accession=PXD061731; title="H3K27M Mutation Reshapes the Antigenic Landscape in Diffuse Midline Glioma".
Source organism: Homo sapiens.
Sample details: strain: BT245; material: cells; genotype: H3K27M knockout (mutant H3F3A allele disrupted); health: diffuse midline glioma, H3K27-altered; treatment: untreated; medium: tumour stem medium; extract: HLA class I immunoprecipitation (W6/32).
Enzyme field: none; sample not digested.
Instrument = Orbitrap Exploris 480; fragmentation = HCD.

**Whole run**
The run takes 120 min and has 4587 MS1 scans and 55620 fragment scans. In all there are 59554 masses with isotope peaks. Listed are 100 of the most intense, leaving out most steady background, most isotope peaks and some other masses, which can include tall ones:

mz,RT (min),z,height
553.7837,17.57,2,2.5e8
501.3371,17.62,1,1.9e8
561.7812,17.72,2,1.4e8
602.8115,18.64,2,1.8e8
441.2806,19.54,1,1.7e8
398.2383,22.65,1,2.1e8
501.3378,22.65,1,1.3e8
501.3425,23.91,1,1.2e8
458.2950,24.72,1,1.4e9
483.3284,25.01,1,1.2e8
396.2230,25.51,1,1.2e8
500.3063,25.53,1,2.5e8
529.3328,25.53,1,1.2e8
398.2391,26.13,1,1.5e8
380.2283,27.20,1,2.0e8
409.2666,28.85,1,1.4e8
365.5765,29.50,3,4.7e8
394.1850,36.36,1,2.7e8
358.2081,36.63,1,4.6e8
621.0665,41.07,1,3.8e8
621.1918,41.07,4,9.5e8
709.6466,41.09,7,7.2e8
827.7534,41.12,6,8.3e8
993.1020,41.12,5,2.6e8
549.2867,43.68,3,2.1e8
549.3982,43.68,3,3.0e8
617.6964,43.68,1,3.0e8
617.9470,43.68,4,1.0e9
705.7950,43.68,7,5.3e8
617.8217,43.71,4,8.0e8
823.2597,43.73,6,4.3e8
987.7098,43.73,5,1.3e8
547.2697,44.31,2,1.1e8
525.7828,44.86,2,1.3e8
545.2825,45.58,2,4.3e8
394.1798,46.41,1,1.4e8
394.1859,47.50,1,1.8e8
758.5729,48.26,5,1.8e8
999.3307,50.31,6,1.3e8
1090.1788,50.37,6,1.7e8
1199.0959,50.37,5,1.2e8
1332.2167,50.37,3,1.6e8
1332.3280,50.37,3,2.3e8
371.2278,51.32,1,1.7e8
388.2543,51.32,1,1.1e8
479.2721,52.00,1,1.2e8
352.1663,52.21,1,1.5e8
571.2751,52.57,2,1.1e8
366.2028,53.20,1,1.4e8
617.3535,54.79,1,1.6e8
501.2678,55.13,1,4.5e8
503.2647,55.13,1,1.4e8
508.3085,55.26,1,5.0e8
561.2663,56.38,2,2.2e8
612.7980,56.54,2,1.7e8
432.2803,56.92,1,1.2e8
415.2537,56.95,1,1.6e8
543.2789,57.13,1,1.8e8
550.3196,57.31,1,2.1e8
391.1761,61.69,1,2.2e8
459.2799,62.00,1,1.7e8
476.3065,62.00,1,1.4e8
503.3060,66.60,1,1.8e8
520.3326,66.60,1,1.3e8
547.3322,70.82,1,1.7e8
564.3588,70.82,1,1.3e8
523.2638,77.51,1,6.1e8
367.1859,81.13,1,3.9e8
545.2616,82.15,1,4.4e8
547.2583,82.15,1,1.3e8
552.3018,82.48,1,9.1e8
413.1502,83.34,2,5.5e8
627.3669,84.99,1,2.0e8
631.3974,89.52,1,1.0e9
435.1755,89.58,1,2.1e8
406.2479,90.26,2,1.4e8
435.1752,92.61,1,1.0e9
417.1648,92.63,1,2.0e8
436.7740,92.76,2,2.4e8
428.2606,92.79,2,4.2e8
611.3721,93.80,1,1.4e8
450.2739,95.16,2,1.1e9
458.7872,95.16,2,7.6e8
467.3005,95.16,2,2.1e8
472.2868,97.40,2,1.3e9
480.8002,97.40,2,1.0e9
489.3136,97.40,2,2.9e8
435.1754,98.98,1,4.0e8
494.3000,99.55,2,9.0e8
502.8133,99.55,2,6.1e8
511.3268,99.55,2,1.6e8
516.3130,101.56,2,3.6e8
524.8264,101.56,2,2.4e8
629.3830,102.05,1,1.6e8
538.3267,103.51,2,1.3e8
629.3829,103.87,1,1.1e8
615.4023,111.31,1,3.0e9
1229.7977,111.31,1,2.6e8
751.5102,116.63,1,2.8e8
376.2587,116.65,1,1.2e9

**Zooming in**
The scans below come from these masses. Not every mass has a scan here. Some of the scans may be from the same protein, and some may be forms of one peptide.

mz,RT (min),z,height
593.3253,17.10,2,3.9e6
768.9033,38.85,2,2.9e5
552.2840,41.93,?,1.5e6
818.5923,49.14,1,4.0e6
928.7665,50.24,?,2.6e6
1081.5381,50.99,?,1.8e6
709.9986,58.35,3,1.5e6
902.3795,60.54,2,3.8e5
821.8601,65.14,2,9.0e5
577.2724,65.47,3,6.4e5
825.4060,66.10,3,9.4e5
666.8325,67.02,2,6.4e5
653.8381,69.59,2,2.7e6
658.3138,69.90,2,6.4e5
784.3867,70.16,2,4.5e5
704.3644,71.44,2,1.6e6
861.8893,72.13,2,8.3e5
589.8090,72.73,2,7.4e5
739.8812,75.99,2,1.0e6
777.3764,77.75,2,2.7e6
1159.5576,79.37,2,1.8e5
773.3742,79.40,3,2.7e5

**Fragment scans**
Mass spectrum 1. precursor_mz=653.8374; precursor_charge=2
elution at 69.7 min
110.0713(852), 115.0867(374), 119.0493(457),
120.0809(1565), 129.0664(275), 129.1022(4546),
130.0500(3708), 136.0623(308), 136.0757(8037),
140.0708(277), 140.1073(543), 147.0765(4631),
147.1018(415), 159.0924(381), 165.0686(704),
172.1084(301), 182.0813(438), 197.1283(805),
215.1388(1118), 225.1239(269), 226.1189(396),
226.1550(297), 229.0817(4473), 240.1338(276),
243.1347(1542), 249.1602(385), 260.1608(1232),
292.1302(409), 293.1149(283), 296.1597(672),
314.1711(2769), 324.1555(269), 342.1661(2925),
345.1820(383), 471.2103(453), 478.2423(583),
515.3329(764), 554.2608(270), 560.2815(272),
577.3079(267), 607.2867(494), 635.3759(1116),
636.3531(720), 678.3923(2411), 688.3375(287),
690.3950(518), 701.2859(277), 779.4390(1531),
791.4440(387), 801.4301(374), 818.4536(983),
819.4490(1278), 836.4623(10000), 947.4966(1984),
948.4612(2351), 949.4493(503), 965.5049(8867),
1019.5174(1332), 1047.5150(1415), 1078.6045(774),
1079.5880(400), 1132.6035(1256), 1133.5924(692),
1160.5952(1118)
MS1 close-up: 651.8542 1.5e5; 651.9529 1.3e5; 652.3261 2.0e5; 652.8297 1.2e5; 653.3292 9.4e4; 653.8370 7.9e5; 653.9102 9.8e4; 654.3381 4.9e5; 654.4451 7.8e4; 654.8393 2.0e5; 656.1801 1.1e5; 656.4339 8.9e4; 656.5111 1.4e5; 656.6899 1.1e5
Rank 1: (ac)-GEIEGTYRVLQ 0.99
Protein: FERM, ARHGEF and pleckstrin domain-containing protein 2 (FARP2, O94887)
Peak annotations:
129.0664,y1-H2O
130.0500,y1-NH3
136.0757,immonium Y
147.0765,y1
229.0817,b2
243.1347,y2-NH3
260.1608,y2
314.1711,a3
324.1555,b3-H2O
342.1661,b3
471.2103,b4
478.2423,internal GTYR
515.3329,y4
678.3923,y5
779.4390,y6
818.4536,y7-H2O
836.4623,y7
947.4966,y8-H2O
965.5049,y8
1019.5174,a9
1047.5150,b9
1132.6035,a10
1160.5952,b10

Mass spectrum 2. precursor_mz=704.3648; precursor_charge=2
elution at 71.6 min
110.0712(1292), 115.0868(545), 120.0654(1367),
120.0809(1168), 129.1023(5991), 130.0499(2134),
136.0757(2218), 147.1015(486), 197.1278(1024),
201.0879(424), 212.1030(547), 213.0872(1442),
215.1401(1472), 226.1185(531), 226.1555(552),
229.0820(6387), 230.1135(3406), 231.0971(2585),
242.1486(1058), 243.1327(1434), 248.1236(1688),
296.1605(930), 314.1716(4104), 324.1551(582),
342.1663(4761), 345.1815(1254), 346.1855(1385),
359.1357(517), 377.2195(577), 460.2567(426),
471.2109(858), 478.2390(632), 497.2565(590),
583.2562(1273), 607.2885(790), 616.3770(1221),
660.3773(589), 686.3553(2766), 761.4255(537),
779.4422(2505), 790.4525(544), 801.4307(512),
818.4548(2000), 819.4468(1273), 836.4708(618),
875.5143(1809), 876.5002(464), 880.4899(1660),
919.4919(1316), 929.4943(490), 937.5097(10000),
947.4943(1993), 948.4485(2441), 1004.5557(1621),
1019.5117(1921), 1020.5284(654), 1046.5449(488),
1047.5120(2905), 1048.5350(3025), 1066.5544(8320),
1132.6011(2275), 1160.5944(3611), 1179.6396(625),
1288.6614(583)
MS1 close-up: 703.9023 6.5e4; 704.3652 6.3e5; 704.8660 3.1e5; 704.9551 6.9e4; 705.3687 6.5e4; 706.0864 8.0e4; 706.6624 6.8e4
Compared with scan 1, this peptide measures about 101.05 Da heavier. Recurring here: scan 1's b2, b3, b4, b9 and b10. Shifted by that mass: that scan's y1 to 248.1236 (y2 here), y4 to 616.3770 (y5 here), y5 to 779.4422 (y6 here), y6 to 880.4899 (y7 here), y7 to 937.5097 (y8 here).
Rank 1: (ac)-GEIEGTYRVLQT 0.99
Protein: FERM, ARHGEF and pleckstrin domain-containing protein 2 (FARP2, O94887)
Peak annotations:
120.0654,y1
136.0757,immonium Y
201.0879,a2
215.1401,internal EI-CO
229.0820,b2
230.1135,y2-H2O
231.0971,y2-NH3
242.1486,internal LQ
243.1327,internal EI
248.1236,y2
314.1716,a3
324.1551,b3-H2O
342.1663,b3
460.2567,y8-H2O 2+
471.2109,b4
478.2390,internal GTYR
616.3770,y5
761.4255,y6-H2O
779.4422,y6
880.4899,y7
919.4919,y8-H2O
937.5097,y8
948.4485,b8
1019.5117,a9
1047.5120,b9
1048.5350,y9-H2O
1066.5544,y9
1132.6011,a10
1160.5944,b10
1179.6396,y10
1288.6614,b11

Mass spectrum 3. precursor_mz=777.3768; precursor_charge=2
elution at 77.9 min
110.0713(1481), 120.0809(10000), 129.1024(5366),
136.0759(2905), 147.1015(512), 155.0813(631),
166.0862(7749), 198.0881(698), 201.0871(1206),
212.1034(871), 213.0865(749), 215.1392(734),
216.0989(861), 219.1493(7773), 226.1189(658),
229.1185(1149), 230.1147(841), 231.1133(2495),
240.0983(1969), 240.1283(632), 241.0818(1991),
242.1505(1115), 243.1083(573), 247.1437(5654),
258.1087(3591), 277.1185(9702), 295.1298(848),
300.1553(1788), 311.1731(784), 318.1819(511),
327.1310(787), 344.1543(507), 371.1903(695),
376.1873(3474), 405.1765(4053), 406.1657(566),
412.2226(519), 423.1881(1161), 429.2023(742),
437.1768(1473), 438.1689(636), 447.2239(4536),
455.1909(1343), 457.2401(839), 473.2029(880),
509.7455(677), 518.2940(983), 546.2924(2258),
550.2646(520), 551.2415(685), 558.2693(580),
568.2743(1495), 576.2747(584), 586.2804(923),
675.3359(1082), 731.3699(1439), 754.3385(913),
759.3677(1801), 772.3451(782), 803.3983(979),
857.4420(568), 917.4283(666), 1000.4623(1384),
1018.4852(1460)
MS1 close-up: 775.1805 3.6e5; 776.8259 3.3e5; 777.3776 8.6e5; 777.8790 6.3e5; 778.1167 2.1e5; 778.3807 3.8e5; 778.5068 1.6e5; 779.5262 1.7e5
Rank 1: FVEAVEQNTLQEF 0.99
Protein: SH3 domain-binding glutamic acid-rich-like protein 3 (SH3BGRL3, Q9H299)
Peak annotations:
120.0809,immonium F
166.0862,y1
198.0881,internal NT-H2O
201.0871,internal EA
215.1392,internal TL
216.0989,internal NT
219.1493,a2
229.1185,internal VE
230.1147,internal EQ-CO
240.0983,internal EQ-H2O
242.1505,internal LQ
243.1083,internal QN
247.1437,b2
258.1087,internal EQ
277.1185,y2-H2O
295.1298,y2
300.1553,internal VEA
344.1543,internal QNT
371.1903,internal LQE
376.1873,b3
405.1765,y3-H2O
406.1657,y3-NH3
423.1881,y3
447.2239,b4
457.2401,internal QNTL
473.2029,internal EQNT
518.2940,a5
546.2924,b5
675.3359,b6
803.3983,b7
1018.4852,b9

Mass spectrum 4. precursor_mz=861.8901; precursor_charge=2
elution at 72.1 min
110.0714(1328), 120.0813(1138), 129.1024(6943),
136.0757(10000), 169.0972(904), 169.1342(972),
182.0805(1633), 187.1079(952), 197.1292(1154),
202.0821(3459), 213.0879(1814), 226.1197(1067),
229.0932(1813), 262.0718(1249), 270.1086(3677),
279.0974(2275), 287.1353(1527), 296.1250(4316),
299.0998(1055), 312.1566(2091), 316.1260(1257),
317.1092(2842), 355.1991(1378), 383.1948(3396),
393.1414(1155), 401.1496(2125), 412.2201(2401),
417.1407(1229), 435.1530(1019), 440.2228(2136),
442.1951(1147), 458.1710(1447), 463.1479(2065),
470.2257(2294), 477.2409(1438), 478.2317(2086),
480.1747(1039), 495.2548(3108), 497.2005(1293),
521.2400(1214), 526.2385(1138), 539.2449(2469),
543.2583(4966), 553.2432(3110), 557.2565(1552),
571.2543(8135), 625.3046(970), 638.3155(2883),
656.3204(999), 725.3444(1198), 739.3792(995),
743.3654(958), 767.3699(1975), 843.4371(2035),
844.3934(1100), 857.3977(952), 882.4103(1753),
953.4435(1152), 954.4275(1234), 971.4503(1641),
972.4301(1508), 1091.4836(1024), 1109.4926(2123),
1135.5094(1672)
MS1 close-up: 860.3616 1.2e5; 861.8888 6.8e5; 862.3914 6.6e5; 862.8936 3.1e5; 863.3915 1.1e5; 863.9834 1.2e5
Rank 1: MGPDGLPVDASSVSNNY 0.99
Protein: Catenin delta-1 (CTNND1, O60716)
Peak annotations:
136.0757,immonium Y
182.0805,y1
270.1086,internal GPD
279.0974,y2-NH3
296.1250,y2
312.1566,internal PVD
316.1260,internal SNN
383.1948,internal PDGL
393.1414,y3-NH3
401.1496,b4
458.1710,b5
470.2257,internal PVDAS
480.1747,y4-NH3
497.2005,y4
543.2583,a6
553.2432,b6-H2O
557.2565,internal PVDASS
571.2543,b6
739.3792,a8
767.3699,b8
882.4103,b9
953.4435,b10
1109.4926,b12-H2O

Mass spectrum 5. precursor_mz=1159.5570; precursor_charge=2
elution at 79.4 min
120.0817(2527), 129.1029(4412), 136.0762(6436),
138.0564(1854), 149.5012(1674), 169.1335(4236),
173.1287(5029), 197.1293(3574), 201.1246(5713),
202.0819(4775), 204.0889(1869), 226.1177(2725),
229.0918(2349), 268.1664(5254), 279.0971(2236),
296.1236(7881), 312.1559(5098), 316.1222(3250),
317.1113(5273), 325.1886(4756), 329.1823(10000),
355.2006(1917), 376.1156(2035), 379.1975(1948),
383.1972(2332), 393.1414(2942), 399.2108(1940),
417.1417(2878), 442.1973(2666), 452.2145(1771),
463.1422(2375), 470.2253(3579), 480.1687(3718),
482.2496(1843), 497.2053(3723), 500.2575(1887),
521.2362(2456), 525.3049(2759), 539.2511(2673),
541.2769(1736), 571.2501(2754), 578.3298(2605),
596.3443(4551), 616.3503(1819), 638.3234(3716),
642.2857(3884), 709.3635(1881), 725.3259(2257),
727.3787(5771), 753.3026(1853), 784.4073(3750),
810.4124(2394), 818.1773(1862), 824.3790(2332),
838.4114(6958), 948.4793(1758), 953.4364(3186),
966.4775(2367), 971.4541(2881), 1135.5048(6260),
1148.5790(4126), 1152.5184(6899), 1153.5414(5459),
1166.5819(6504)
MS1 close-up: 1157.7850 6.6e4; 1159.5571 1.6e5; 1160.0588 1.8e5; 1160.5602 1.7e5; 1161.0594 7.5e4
Against scan 4, this peptide measures about 595.33 Da heavier. Shared peaks include that scan's y2 and y4. Moved by the same mass: scan 4's b6 to 1166.5819 (b12 here).
Rank 1: TVQPVAMGPDGLPVDASSVSNNY 0.90
Protein: Catenin delta-1 (CTNND1, O60716)
Peak annotations:
136.0762,immonium Y
169.1335,internal PV-CO
173.1287,a2
197.1293,internal PV
201.1246,b2
202.0819,internal SN
226.1177,internal QP
229.0918,internal NN
268.1664,internal PVA
279.0971,y2-NH3
296.1236,y2
312.1559,b3-NH3
325.1886,internal VQP
329.1823,b3
393.1414,y3-NH3
470.2253,internal PVDAS
480.1687,y4-NH3
497.2053,y4
525.3049,b5
578.3298,b6-H2O
596.3443,b6
709.3635,b7-H2O
727.3787,b7
753.3026,y7-NH3
784.4073,b8
1135.5048,y11-NH3
1148.5790,b12-H2O
1152.5184,y11
1166.5819,b12

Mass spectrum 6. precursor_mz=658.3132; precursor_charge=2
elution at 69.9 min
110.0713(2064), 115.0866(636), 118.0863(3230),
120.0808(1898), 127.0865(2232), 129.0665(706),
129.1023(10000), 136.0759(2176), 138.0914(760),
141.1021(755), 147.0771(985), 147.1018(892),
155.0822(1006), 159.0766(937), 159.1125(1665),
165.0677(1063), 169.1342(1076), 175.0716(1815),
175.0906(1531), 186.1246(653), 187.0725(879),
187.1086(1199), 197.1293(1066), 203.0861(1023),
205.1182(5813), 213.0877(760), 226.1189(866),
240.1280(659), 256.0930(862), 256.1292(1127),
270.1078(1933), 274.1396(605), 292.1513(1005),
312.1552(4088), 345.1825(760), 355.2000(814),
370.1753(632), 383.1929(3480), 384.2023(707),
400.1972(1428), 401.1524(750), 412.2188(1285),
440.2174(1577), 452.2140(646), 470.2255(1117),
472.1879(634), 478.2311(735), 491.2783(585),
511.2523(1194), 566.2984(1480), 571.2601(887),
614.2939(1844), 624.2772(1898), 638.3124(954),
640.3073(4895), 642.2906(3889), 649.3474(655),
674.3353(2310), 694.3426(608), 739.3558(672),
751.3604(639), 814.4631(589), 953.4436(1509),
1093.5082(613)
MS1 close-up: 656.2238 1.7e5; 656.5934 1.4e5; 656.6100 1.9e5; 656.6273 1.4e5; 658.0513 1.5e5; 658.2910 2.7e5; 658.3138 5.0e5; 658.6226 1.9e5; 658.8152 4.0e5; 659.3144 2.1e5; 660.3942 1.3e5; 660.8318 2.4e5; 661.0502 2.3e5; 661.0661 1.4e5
Rank 1: AMGPDGLPVDASSV 0.99
Protein: Catenin delta-1 (CTNND1, O60716)
Peak annotations:
118.0863,y1
175.0906,a2
187.1086,y2-H2O
203.0861,b2
205.1182,y2
270.1078,internal GPD
274.1396,y3-H2O
292.1513,y3
312.1552,internal PVD
345.1825,y4-H2O
383.1929,internal PDGL
401.1524,internal MGPD
470.2255,internal PVDAS
472.1879,b5
624.2772,b7-H2O
642.2906,b7
674.3353,y7
739.3558,b8
953.4436,b10
1093.5082,b12-H2O

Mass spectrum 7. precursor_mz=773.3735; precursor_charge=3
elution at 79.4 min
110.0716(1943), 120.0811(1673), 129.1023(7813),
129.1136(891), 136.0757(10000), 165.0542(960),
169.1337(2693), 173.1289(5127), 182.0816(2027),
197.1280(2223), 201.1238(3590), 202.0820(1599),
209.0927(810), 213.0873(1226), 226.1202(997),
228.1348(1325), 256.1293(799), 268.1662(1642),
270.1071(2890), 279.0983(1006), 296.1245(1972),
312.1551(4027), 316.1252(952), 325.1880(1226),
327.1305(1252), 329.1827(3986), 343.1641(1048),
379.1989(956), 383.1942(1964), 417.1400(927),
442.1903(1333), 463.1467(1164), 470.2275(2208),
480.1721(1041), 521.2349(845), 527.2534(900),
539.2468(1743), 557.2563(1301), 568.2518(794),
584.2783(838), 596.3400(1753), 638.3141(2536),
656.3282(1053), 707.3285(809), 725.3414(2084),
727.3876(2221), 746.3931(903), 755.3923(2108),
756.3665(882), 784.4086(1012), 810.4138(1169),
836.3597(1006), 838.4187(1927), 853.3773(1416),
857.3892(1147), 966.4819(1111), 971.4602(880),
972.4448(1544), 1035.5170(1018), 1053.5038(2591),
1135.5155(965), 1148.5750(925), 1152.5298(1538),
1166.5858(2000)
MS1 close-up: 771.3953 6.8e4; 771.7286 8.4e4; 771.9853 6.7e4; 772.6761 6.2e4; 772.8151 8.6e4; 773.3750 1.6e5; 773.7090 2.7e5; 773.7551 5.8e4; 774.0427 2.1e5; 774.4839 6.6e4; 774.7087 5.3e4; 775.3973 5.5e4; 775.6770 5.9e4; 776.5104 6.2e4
Same neutral mass as scan 5, in a different charge state and at about the same time. The peaks in common include that scan's b2, b3, b6, b7, b8, b12, y2 and y11.
Rank 1: TVQPVAMGPDGLPVDASSVSNNY 0.90
Protein: Catenin delta-1 (CTNND1, O60716)
Peak annotations:
136.0757,immonium Y
173.1289,a2
182.0816,y1
201.1238,b2
268.1662,internal PVA
270.1071,internal GPD
279.0983,y2-NH3
296.1245,y2
312.1551,b3-NH3
316.1252,internal SNN
325.1880,internal VQP
327.1305,internal GPDG
329.1827,b3
383.1942,internal PDGL
470.2275,internal PVDAS
480.1721,y4-NH3
557.2563,internal PVDASS
596.3400,b6
727.3876,b7
784.4086,b8
1053.5038,b11
1148.5750,b12-H2O
1152.5298,y11
1166.5858,b12

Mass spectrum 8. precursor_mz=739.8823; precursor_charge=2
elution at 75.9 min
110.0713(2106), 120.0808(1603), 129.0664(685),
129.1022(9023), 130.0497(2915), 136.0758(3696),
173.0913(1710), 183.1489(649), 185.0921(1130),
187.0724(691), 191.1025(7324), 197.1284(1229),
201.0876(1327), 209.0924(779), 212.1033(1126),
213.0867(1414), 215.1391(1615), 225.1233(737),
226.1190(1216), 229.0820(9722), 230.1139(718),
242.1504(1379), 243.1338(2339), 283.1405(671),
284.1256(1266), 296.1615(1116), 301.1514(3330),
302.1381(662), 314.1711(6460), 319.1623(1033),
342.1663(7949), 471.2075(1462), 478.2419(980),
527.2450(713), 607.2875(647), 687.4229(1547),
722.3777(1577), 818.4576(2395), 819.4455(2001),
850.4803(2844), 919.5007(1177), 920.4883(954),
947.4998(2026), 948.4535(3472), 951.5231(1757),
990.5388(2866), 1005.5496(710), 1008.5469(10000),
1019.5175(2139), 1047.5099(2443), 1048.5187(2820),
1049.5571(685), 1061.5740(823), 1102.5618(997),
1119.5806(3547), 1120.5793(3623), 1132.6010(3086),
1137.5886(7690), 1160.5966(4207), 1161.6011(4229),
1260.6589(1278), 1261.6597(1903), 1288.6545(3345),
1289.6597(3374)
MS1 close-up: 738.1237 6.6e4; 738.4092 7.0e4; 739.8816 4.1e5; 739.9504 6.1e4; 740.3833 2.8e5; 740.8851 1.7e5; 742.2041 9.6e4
Against scan 2, the neutral mass is about 71.04 Da heavier. The peaks in common include scan 2's b2, b3, b4, b8, b9, b10 and b11. Moved by the same mass: that scan's y1 to 191.1025 (y2 here), y2 to 319.1623 (y3 here), y5 to 687.4229 (y6 here), y6 to 850.4803 (y7 here), y7 to 951.5231 (y8 here).
Rank 1: (ac)-GEIEGTYRVLQTA 0.99
Protein: FERM, ARHGEF and pleckstrin domain-containing protein 2 (FARP2, O94887)
Peak annotations:
136.0758,immonium Y
173.0913,y2-H2O
187.0724,internal EG
191.1025,y2
201.0876,a2
212.1033,internal QT-H2O
215.1391,internal EI-CO
225.1233,internal EI-H2O
229.0820,b2
230.1139,internal QT
242.1504,internal LQ
243.1338,internal EI
301.1514,y3-H2O
302.1381,y3-NH3
314.1711,a3
319.1623,y3
342.1663,b3
471.2075,b4
478.2419,internal GTYR
687.4229,y6
850.4803,y7
948.4535,b8
951.5231,y8
990.5388,y9-H2O
1008.5469,y9
1019.5175,a9
1047.5099,b9
1048.5187,b9 M+1
1119.5806,y10-H2O
1120.5793,y10-H2O M+1
1132.6010,a10
1137.5886,y10
1160.5966,b10
1161.6011,b10 M+1
1260.6589,a11
1261.6597,a11 M+1
1288.6545,b11
1289.6597,b11 M+1

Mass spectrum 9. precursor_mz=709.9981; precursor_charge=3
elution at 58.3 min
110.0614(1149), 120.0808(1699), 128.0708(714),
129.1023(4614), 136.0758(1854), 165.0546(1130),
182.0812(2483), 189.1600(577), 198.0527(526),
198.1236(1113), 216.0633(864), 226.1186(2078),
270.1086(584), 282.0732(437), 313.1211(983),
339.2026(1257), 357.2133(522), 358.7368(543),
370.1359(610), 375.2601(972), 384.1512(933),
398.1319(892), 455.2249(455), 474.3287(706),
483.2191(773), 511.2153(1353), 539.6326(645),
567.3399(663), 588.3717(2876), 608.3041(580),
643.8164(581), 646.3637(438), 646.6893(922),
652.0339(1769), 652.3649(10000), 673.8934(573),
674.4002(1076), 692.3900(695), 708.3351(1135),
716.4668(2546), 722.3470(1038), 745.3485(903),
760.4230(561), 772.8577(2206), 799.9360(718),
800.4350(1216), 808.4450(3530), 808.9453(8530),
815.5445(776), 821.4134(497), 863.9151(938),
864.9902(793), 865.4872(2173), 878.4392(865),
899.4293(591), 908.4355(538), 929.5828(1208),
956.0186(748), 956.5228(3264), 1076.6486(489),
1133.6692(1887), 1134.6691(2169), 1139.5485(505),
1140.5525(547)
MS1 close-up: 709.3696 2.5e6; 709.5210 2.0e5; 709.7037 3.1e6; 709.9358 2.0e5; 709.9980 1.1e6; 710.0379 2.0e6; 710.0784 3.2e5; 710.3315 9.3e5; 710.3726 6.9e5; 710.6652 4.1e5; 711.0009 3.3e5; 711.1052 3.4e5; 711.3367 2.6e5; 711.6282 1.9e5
Rank 1: KSREEDPTLTEEEISAMY 0.90
Protein: Phosphoprotein associated with glycosphingolipid-enriched microdomains 1 (PAG1, Q9NWQ8)
Peak annotations:
136.0758,immonium Y
182.0812,y1
198.1236,b2-H2O
313.1211,y2
643.8164,b11 2+
708.3351,b12 2+
745.3485,b6
772.8577,b13 2+
863.9151,b15-H2O 2+
899.4293,b16-H2O 2+
908.4355,b16 2+
1140.5525,b10-NH3

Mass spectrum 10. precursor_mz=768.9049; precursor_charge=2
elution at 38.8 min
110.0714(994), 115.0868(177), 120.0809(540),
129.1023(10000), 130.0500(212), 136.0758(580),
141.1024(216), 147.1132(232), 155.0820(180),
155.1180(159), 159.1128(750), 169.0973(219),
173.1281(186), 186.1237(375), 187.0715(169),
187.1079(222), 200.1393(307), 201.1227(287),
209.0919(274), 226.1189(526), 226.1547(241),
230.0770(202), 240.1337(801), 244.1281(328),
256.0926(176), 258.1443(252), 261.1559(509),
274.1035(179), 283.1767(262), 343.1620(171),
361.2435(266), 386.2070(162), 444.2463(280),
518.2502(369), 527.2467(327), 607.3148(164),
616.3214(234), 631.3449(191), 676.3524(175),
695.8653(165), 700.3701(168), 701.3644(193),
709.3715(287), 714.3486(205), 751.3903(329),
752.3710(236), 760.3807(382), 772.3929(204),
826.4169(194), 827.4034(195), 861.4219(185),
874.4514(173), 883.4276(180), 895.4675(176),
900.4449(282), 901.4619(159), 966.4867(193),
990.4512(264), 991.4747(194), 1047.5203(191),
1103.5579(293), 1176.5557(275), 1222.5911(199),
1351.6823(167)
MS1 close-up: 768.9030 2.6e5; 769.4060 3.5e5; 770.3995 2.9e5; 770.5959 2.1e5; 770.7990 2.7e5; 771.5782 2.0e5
Rank 1: SVKEQEAQFEKLT 0.99
Protein: Catenin delta-1 (CTNND1, O60716)
Peak annotations:
120.0809,immonium F
159.1128,a2
169.0973,b2-H2O
187.1079,b2
361.2435,y3
444.2463,b4
700.3701,b12-H2O 2+
709.3715,b12 2+
760.3807,p-NH3 2+
772.3929,b7
900.4449,b8
1047.5203,b9
1176.5557,b10
1222.5911,y10

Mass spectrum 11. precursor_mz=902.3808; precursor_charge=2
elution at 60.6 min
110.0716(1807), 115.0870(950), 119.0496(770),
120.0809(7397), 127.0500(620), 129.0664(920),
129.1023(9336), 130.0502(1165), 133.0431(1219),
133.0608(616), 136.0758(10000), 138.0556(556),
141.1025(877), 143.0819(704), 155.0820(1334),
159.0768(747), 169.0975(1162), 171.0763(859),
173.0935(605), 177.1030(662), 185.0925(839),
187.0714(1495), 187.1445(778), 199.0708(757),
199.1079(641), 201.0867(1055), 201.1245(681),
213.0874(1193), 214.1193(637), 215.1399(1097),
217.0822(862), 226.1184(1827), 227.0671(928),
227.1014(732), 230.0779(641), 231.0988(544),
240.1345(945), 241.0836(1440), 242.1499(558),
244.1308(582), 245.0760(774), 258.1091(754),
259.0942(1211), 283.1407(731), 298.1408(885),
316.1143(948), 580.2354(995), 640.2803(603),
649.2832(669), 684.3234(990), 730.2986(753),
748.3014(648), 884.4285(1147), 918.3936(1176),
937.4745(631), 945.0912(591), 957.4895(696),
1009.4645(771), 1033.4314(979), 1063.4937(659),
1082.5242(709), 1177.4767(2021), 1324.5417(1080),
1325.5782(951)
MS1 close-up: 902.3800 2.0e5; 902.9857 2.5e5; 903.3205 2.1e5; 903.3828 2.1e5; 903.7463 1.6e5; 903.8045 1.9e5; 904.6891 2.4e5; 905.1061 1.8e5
Rank 1: TDGHSSYGLDSGFC(cam)TIS 0.90
Protein: Cdc42 effector protein 1 (CDC42EP1, Q00587)
Peak annotations:
110.0716,immonium H
120.0809,immonium F
133.0431,immonium C(cam)
136.0758,immonium Y
199.0708,b2-H2O
201.1245,y2-H2O
217.0822,b2
580.2354,b12-H2O 2+
748.3014,b7
918.3936,b9
1033.4314,b10
1177.4767,b12
1324.5417,b13

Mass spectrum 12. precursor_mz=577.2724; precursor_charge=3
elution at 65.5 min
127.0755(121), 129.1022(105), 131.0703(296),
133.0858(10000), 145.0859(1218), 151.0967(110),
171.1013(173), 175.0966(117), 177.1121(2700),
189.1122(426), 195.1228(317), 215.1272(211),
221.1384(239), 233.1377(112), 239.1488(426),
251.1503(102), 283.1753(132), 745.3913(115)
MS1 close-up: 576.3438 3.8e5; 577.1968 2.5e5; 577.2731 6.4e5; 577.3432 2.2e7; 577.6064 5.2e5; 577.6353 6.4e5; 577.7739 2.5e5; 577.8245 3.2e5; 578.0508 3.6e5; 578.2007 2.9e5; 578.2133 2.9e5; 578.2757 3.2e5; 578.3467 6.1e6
Rank 1: DDHLFEIDPSSGEIR 0.60
Protein: Protocadherin-17 (PCDH17, O14917), if the peptide is right
Peak annotations:
745.3913,y7

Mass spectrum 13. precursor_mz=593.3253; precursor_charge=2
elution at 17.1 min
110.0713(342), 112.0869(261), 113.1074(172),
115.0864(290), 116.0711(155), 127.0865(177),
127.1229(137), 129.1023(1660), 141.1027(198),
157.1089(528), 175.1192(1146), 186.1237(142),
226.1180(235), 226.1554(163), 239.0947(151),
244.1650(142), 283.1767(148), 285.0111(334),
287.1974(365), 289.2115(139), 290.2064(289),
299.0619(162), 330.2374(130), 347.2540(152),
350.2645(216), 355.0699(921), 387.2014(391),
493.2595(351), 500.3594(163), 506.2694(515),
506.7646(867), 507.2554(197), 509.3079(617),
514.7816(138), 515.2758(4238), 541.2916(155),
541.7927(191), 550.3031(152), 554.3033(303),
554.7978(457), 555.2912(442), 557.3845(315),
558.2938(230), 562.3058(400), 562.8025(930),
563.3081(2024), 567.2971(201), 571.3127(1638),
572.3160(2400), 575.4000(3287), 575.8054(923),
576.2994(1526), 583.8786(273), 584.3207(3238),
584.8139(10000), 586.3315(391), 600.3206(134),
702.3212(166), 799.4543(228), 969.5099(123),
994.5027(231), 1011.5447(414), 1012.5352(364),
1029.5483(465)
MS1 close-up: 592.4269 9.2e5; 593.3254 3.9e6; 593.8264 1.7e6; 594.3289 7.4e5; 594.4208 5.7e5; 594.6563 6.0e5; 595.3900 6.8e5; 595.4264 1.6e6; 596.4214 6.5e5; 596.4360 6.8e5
Rank 1: RTEGRPTVNR 0.50 / RTEGRPSVQR 0.05
The evidence is split between these peptides.
Protein: Angiomotin-like protein 1 (AMOTL1, Q8IY63), if the peptide is right
Peak annotations for the leading candidate:
112.0869,immonium R-NH3
157.1089,y1-H2O
175.1192,y1
387.2014,b3
506.2694,b9 2+
506.7646,y9-NH3 2+
515.2758,y9 2+
584.3207,p-H2O 2+
584.8139,p-NH3 2+
586.3315,y5
600.3206,b5
799.4543,y7
994.5027,b9-NH3
1011.5447,b9
1029.5483,y9

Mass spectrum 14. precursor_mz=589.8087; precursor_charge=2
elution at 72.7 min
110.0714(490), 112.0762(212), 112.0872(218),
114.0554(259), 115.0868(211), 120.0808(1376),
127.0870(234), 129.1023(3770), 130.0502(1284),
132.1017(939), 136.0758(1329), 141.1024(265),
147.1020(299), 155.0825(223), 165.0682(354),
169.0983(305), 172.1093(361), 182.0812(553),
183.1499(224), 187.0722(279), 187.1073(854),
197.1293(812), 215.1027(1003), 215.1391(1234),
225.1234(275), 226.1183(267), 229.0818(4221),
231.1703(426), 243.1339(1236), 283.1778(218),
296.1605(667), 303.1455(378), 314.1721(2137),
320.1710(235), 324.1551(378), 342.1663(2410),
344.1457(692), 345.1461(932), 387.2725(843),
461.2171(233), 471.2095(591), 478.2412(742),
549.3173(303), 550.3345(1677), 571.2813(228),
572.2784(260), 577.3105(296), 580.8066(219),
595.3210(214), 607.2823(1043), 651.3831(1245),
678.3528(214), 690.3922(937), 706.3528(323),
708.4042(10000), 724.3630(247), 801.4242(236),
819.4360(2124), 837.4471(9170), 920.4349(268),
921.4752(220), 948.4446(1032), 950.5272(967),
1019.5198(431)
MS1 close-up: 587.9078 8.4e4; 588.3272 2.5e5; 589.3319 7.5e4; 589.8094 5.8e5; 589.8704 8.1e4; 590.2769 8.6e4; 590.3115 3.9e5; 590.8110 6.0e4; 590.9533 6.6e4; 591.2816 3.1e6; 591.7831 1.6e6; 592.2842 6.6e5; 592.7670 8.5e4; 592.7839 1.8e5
Relative to scan 1, the neutral mass is about 128.06 Da lighter. The peaks in common include that scan's b2, b3 and b4. Shifted by that mass: scan 1's y2 to 132.1017 (y1 here), y4 to 387.2725 (y3 here), y5 to 550.3345 (y4 here), y6 to 651.3831 (y5 here), y7 to 708.4042 (y6 here).
Rank 1: (ac)-GEIEGTYRVL 0.99
Protein: FERM, ARHGEF and pleckstrin domain-containing protein 2 (FARP2, O94887)
Peak annotations:
112.0872,immonium R-NH3
132.1017,y1
136.0758,immonium Y
187.0722,internal EG
215.1391,internal EI-CO
225.1234,internal EI-H2O
229.0818,b2
231.1703,y2
243.1339,internal EI
314.1721,a3
320.1710,internal YR
324.1551,b3-H2O
342.1663,b3
387.2725,y3
471.2095,b4
478.2412,internal GTYR
550.3345,y4
580.8066,p-H2O 2+
651.3831,y5
690.3922,y6-H2O
708.4042,y6
819.4360,y7-H2O
837.4471,y7
948.4446,b8
950.5272,y8

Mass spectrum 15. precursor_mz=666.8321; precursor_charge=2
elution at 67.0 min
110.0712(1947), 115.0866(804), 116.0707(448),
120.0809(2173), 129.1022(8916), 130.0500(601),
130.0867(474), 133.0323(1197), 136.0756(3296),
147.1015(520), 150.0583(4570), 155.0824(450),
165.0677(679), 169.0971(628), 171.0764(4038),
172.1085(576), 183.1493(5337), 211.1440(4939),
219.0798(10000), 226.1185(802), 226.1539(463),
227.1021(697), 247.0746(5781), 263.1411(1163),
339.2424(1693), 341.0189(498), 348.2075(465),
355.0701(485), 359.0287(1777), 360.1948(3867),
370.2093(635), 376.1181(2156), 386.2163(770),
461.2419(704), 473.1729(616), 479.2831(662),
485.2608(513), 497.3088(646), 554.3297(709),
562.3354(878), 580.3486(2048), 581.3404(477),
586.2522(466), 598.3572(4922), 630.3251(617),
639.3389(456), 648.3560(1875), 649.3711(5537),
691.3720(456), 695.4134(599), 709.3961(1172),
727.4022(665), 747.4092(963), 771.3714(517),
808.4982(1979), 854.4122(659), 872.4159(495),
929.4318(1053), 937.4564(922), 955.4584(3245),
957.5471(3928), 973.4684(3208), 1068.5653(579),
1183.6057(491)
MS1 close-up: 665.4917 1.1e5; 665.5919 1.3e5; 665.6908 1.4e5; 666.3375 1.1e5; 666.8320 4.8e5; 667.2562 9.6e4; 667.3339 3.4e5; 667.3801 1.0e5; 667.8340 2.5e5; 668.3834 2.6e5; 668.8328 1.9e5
Rank 1: DMEPLKGTTPLM 0.99
Protein: Catenin delta-1 (CTNND1, O60716)
Peak annotations:
150.0583,y1
219.0798,a2
247.0746,b2
263.1411,y2
339.2424,internal PLK
360.1948,y3
376.1181,b3
461.2419,y4
473.1729,b4
479.2831,y9 2+
497.3088,internal PLKGT
586.2522,b5
598.3572,internal PLKGTT
747.4092,y7
771.3714,b7
854.4122,b8-H2O
872.4159,b8
955.4584,b9-H2O
957.5471,y9
973.4684,b9
1068.5653,y10-H2O
1183.6057,b11

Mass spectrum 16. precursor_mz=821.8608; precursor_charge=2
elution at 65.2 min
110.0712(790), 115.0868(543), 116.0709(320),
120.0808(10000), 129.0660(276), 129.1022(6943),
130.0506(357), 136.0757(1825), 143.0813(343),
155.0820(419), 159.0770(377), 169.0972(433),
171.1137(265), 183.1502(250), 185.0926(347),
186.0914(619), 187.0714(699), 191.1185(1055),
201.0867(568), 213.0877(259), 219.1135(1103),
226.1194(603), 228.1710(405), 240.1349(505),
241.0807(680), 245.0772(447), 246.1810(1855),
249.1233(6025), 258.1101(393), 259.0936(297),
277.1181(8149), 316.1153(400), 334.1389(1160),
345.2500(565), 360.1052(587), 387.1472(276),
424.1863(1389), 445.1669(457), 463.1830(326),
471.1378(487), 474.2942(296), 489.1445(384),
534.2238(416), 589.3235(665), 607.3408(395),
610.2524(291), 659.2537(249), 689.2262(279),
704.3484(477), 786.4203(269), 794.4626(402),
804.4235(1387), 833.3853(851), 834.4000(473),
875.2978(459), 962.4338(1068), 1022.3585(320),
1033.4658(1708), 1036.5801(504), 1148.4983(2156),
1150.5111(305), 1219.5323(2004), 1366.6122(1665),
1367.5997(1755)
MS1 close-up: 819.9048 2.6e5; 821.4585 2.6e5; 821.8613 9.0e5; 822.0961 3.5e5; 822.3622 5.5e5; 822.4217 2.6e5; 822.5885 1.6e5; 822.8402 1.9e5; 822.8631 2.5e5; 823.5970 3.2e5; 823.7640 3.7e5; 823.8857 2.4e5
Rank 1: FEFADAEEDDEVKV 0.99
Protein: Cdc42 effector protein 1 (CDC42EP1, Q00587)
Peak annotations:
120.0808,immonium F
159.0770,internal AD-CO
187.0714,internal AD
191.1185,internal FA-CO
201.0867,internal AE
219.1135,internal FA
228.1710,y2-H2O
241.0807,internal EE-H2O
245.0772,internal ED
246.1810,y2
249.1233,a2
258.1101,internal ADA
259.0936,internal EE
277.1181,b2
316.1153,internal DAE
334.1389,internal FAD
345.2500,y3
360.1052,internal EDD
424.1863,b3
463.1830,internal EFAD
474.2942,y4
489.1445,internal EEDD
589.3235,y5
610.2524,b5
704.3484,y6
833.3853,y7
962.4338,y8
1033.4658,y9
1148.4983,y10
1219.5323,y11
1366.6122,y12

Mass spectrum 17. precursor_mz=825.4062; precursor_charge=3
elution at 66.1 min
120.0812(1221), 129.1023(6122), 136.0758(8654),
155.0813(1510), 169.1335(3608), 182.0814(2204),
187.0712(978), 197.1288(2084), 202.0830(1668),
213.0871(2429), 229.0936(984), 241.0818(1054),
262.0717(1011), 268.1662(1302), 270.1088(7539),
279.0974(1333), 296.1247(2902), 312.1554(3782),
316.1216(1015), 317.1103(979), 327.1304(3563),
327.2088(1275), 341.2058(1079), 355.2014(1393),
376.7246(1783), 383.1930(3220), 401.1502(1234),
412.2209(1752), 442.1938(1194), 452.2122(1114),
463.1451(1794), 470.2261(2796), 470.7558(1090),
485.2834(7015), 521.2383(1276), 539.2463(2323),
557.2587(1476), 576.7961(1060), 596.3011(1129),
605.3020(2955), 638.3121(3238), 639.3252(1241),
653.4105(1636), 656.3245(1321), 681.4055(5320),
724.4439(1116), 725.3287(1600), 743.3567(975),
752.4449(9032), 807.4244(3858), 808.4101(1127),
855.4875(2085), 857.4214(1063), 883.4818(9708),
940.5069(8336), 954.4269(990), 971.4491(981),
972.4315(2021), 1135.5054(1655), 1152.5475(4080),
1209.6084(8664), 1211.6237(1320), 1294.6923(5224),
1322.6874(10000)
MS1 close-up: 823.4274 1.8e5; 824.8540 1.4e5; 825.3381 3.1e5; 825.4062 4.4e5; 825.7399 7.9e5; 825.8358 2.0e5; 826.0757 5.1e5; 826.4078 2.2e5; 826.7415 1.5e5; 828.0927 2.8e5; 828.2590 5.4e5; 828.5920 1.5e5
Relative to scan 5, the neutral mass is about 156.10 Da heavier. Shared peaks include that scan's y2. Moved by the same mass: that scan's b3 to 485.2834 (b4 here), b5 to 681.4055 (b6 here), b6 to 752.4449 (b7 here), b7 to 883.4818 (b8 here), b8 to 940.5069 (b9 here).
Rank 1: RTVQPVAMGPDGLPVDASSVSNNY 0.90
Protein: Catenin delta-1 (CTNND1, O60716)
Peak annotations:
136.0758,immonium Y
155.0813,internal GP
169.1335,internal PV-CO
182.0814,y1
187.0712,internal DA
197.1288,internal PV
202.0830,internal SN
213.0871,internal PD
229.0936,internal NN
268.1662,internal PVA
270.1088,internal GPD
279.0974,y2-NH3
296.1247,y2
312.1554,internal PVD
327.1304,internal GPDG
341.2058,b6 2+
376.7246,b7 2+
383.1930,internal PDGL
401.1502,internal MGPD
470.2261,internal PVDAS
470.7558,b9 2+
485.2834,b4
557.2587,internal PVDASS
576.7961,b11 2+
596.3011,b12-H2O 2+
605.3020,b12 2+
653.4105,a6
681.4055,b6
724.4439,a7
752.4449,b7
808.4101,b16-H2O 2+
855.4875,a8
883.4818,b8
940.5069,b9
1209.6084,b12
1294.6923,a13
1322.6874,b13

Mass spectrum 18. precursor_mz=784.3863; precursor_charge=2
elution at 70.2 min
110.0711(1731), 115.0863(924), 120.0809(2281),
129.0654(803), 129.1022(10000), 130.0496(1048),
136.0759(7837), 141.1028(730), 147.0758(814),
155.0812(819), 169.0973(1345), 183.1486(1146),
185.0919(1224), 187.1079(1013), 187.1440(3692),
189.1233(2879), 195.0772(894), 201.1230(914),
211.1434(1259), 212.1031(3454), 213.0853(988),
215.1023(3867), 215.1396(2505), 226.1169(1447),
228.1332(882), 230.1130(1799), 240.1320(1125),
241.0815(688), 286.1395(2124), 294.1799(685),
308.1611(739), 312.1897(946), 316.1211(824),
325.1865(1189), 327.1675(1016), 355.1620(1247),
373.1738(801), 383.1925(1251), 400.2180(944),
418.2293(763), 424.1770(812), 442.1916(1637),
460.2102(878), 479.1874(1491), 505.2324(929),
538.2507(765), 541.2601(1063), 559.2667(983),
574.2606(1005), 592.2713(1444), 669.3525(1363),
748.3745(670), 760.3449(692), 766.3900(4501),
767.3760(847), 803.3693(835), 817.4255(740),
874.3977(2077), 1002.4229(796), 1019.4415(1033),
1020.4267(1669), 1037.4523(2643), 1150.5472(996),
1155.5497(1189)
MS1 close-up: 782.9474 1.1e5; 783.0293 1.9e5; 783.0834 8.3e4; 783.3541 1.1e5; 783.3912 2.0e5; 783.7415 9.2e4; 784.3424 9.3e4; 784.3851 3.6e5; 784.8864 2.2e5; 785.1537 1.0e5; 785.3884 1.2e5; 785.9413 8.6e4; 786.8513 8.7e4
Rank 1: VDASSVSNNYIQTLG 0.99
Protein: Catenin delta-1 (CTNND1, O60716)
Peak annotations:
136.0759,immonium Y
187.1079,a2
189.1233,y2
215.1023,b2
286.1395,b3
355.1620,b4-H2O
373.1738,b4
400.2180,y4-H2O
418.2293,y4
442.1916,b5-H2O
460.2102,b5
479.1874,internal SNNY
541.2601,b6-H2O
559.2667,b6
760.3449,b8
874.3977,b9
1019.4415,b10-H2O
1020.4267,b10-NH3
1037.4523,b10
1150.5472,b11

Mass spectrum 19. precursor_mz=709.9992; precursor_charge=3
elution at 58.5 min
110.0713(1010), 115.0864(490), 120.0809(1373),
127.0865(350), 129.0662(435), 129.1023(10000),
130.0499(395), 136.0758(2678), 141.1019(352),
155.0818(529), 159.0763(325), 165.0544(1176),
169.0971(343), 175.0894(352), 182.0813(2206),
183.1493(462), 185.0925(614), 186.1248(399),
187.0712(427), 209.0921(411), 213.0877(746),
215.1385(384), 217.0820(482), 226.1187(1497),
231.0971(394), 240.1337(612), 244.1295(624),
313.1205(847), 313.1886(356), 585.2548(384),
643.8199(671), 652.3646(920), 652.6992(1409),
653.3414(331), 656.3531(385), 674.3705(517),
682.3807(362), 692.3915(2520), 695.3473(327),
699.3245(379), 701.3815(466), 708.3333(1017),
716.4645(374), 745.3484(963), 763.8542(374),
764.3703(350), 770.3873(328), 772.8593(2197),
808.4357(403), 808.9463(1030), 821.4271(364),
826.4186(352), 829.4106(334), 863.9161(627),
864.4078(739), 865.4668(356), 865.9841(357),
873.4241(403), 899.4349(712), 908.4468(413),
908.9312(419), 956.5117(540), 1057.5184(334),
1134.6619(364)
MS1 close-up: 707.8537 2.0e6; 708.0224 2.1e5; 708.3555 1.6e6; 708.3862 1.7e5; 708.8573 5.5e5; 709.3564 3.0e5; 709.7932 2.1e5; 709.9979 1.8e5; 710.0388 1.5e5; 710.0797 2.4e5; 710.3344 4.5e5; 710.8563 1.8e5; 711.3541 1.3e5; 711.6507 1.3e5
The same precursor as scan 9 and at about the same time. Recurring here: that scan's b6, b11 2+, b12 2+, b13 2+, b16 2+, y1 and y2.
Rank 1: KSREEDPTLTEEEISAMY 0.90
Protein: Phosphoprotein associated with glycosphingolipid-enriched microdomains 1 (PAG1, Q9NWQ8)
Peak annotations:
136.0758,immonium Y
182.0813,y1
313.1205,y2
643.8199,b11 2+
699.3245,b12-H2O 2+
708.3333,b12 2+
745.3484,b6
763.8542,b13-H2O 2+
772.8593,b13 2+
829.4106,b14 2+
863.9161,b15-H2O 2+
864.4078,b15-NH3 2+
899.4349,b16-H2O 2+
908.4468,b16 2+

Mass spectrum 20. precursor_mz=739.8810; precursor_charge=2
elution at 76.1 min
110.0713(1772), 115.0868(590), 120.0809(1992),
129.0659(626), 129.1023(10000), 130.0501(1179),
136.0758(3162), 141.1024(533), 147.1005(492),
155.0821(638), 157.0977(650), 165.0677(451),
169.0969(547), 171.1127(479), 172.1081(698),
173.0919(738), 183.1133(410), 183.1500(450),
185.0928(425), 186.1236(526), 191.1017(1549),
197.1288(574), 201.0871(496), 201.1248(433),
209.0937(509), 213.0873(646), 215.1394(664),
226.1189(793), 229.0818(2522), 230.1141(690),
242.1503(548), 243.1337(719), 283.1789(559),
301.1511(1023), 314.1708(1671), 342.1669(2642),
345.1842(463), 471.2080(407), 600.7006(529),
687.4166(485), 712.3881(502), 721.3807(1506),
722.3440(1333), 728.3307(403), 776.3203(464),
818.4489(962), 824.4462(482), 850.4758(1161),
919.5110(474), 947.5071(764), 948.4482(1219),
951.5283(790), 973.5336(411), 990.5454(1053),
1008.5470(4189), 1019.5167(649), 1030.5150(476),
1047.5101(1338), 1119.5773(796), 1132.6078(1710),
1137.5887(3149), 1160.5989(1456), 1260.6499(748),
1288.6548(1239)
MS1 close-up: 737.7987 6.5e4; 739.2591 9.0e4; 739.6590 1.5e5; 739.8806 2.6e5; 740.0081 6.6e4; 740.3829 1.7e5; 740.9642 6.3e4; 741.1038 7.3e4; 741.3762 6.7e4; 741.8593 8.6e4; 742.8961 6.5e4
Same precursor as scan 8 and at about the same time. The peaks in common include scan 8's b10, b11, y2, y6, y7, y8, y9 and y10.
Rank 1: (ac)-GEIEGTYRVLQTA 0.99
Protein: FERM, ARHGEF and pleckstrin domain-containing protein 2 (FARP2, O94887)
Peak annotations:
136.0758,immonium Y
173.0919,y2-H2O
191.1017,y2
201.0871,a2
215.1394,internal EI-CO
229.0818,b2
230.1141,internal QT
242.1503,internal LQ
243.1337,internal EI
301.1511,y3-H2O
314.1708,a3
342.1669,b3
471.2080,b4
687.4166,y6
850.4758,y7
948.4482,b8
951.5283,y8
990.5454,y9-H2O
1008.5470,y9
1019.5167,a9
1047.5101,b9
1119.5773,y10-H2O
1137.5887,y10
1160.5989,b10
1260.6499,a11
1288.6548,b11

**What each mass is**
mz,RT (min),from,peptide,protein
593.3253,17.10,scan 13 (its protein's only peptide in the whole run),RTEGRPTVNR (uncertain),"AMOTL1, if the peptide is right (rests on one peptide)"
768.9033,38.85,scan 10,SVKEQEAQFEKLT,CTNND1
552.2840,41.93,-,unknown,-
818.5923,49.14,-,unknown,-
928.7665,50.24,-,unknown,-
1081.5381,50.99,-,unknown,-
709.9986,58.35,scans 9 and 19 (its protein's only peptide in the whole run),KSREEDPTLTEEEISAMY,PAG1 (rests on one peptide)
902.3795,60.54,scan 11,TDGHSSYGLDSGFC(cam)TIS,CDC42EP1
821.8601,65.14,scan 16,FEFADAEEDDEVKV,CDC42EP1
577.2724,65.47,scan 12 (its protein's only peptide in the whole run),DDHLFEIDPSSGEIR (uncertain),"PCDH17, if the peptide is right (rests on one peptide)"
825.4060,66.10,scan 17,RTVQPVAMGPDGLPVDASSVSNNY,CTNND1
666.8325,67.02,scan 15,DMEPLKGTTPLM,CTNND1
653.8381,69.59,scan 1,(ac)-GEIEGTYRVLQ,FARP2
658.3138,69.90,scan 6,AMGPDGLPVDASSV,CTNND1
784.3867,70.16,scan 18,VDASSVSNNYIQTLG,CTNND1
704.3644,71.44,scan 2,(ac)-GEIEGTYRVLQT,FARP2
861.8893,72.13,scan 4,MGPDGLPVDASSVSNNY,CTNND1
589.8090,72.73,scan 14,(ac)-GEIEGTYRVL,FARP2
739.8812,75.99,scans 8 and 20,(ac)-GEIEGTYRVLQTA,FARP2
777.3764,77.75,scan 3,FVEAVEQNTLQEF,SH3BGRL3
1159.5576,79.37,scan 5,TVQPVAMGPDGLPVDASSVSNNY,CTNND1
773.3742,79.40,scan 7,TVQPVAMGPDGLPVDASSVSNNY,CTNND1

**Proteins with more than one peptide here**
- Scans 1, 2, 8, 14 and 20: 4 peptides of FERM, ARHGEF and pleckstrin domain-containing protein 2 (FARP2, O94887). These scans cover residues 2-14 of its 1054 residues.
- Scans 4, 5, 6, 7, 10, 15, 17 and 18: 7 peptides of Catenin delta-1 (CTNND1, O60716). These scans cover residues 15-27, 151-179 and 925-936 of its 968 residues.
- Scans 11 and 16: 2 peptides of Cdc42 effector protein 1 (CDC42EP1, Q00587). These scans cover residues 148-164 and 378-391 of its 391 residues.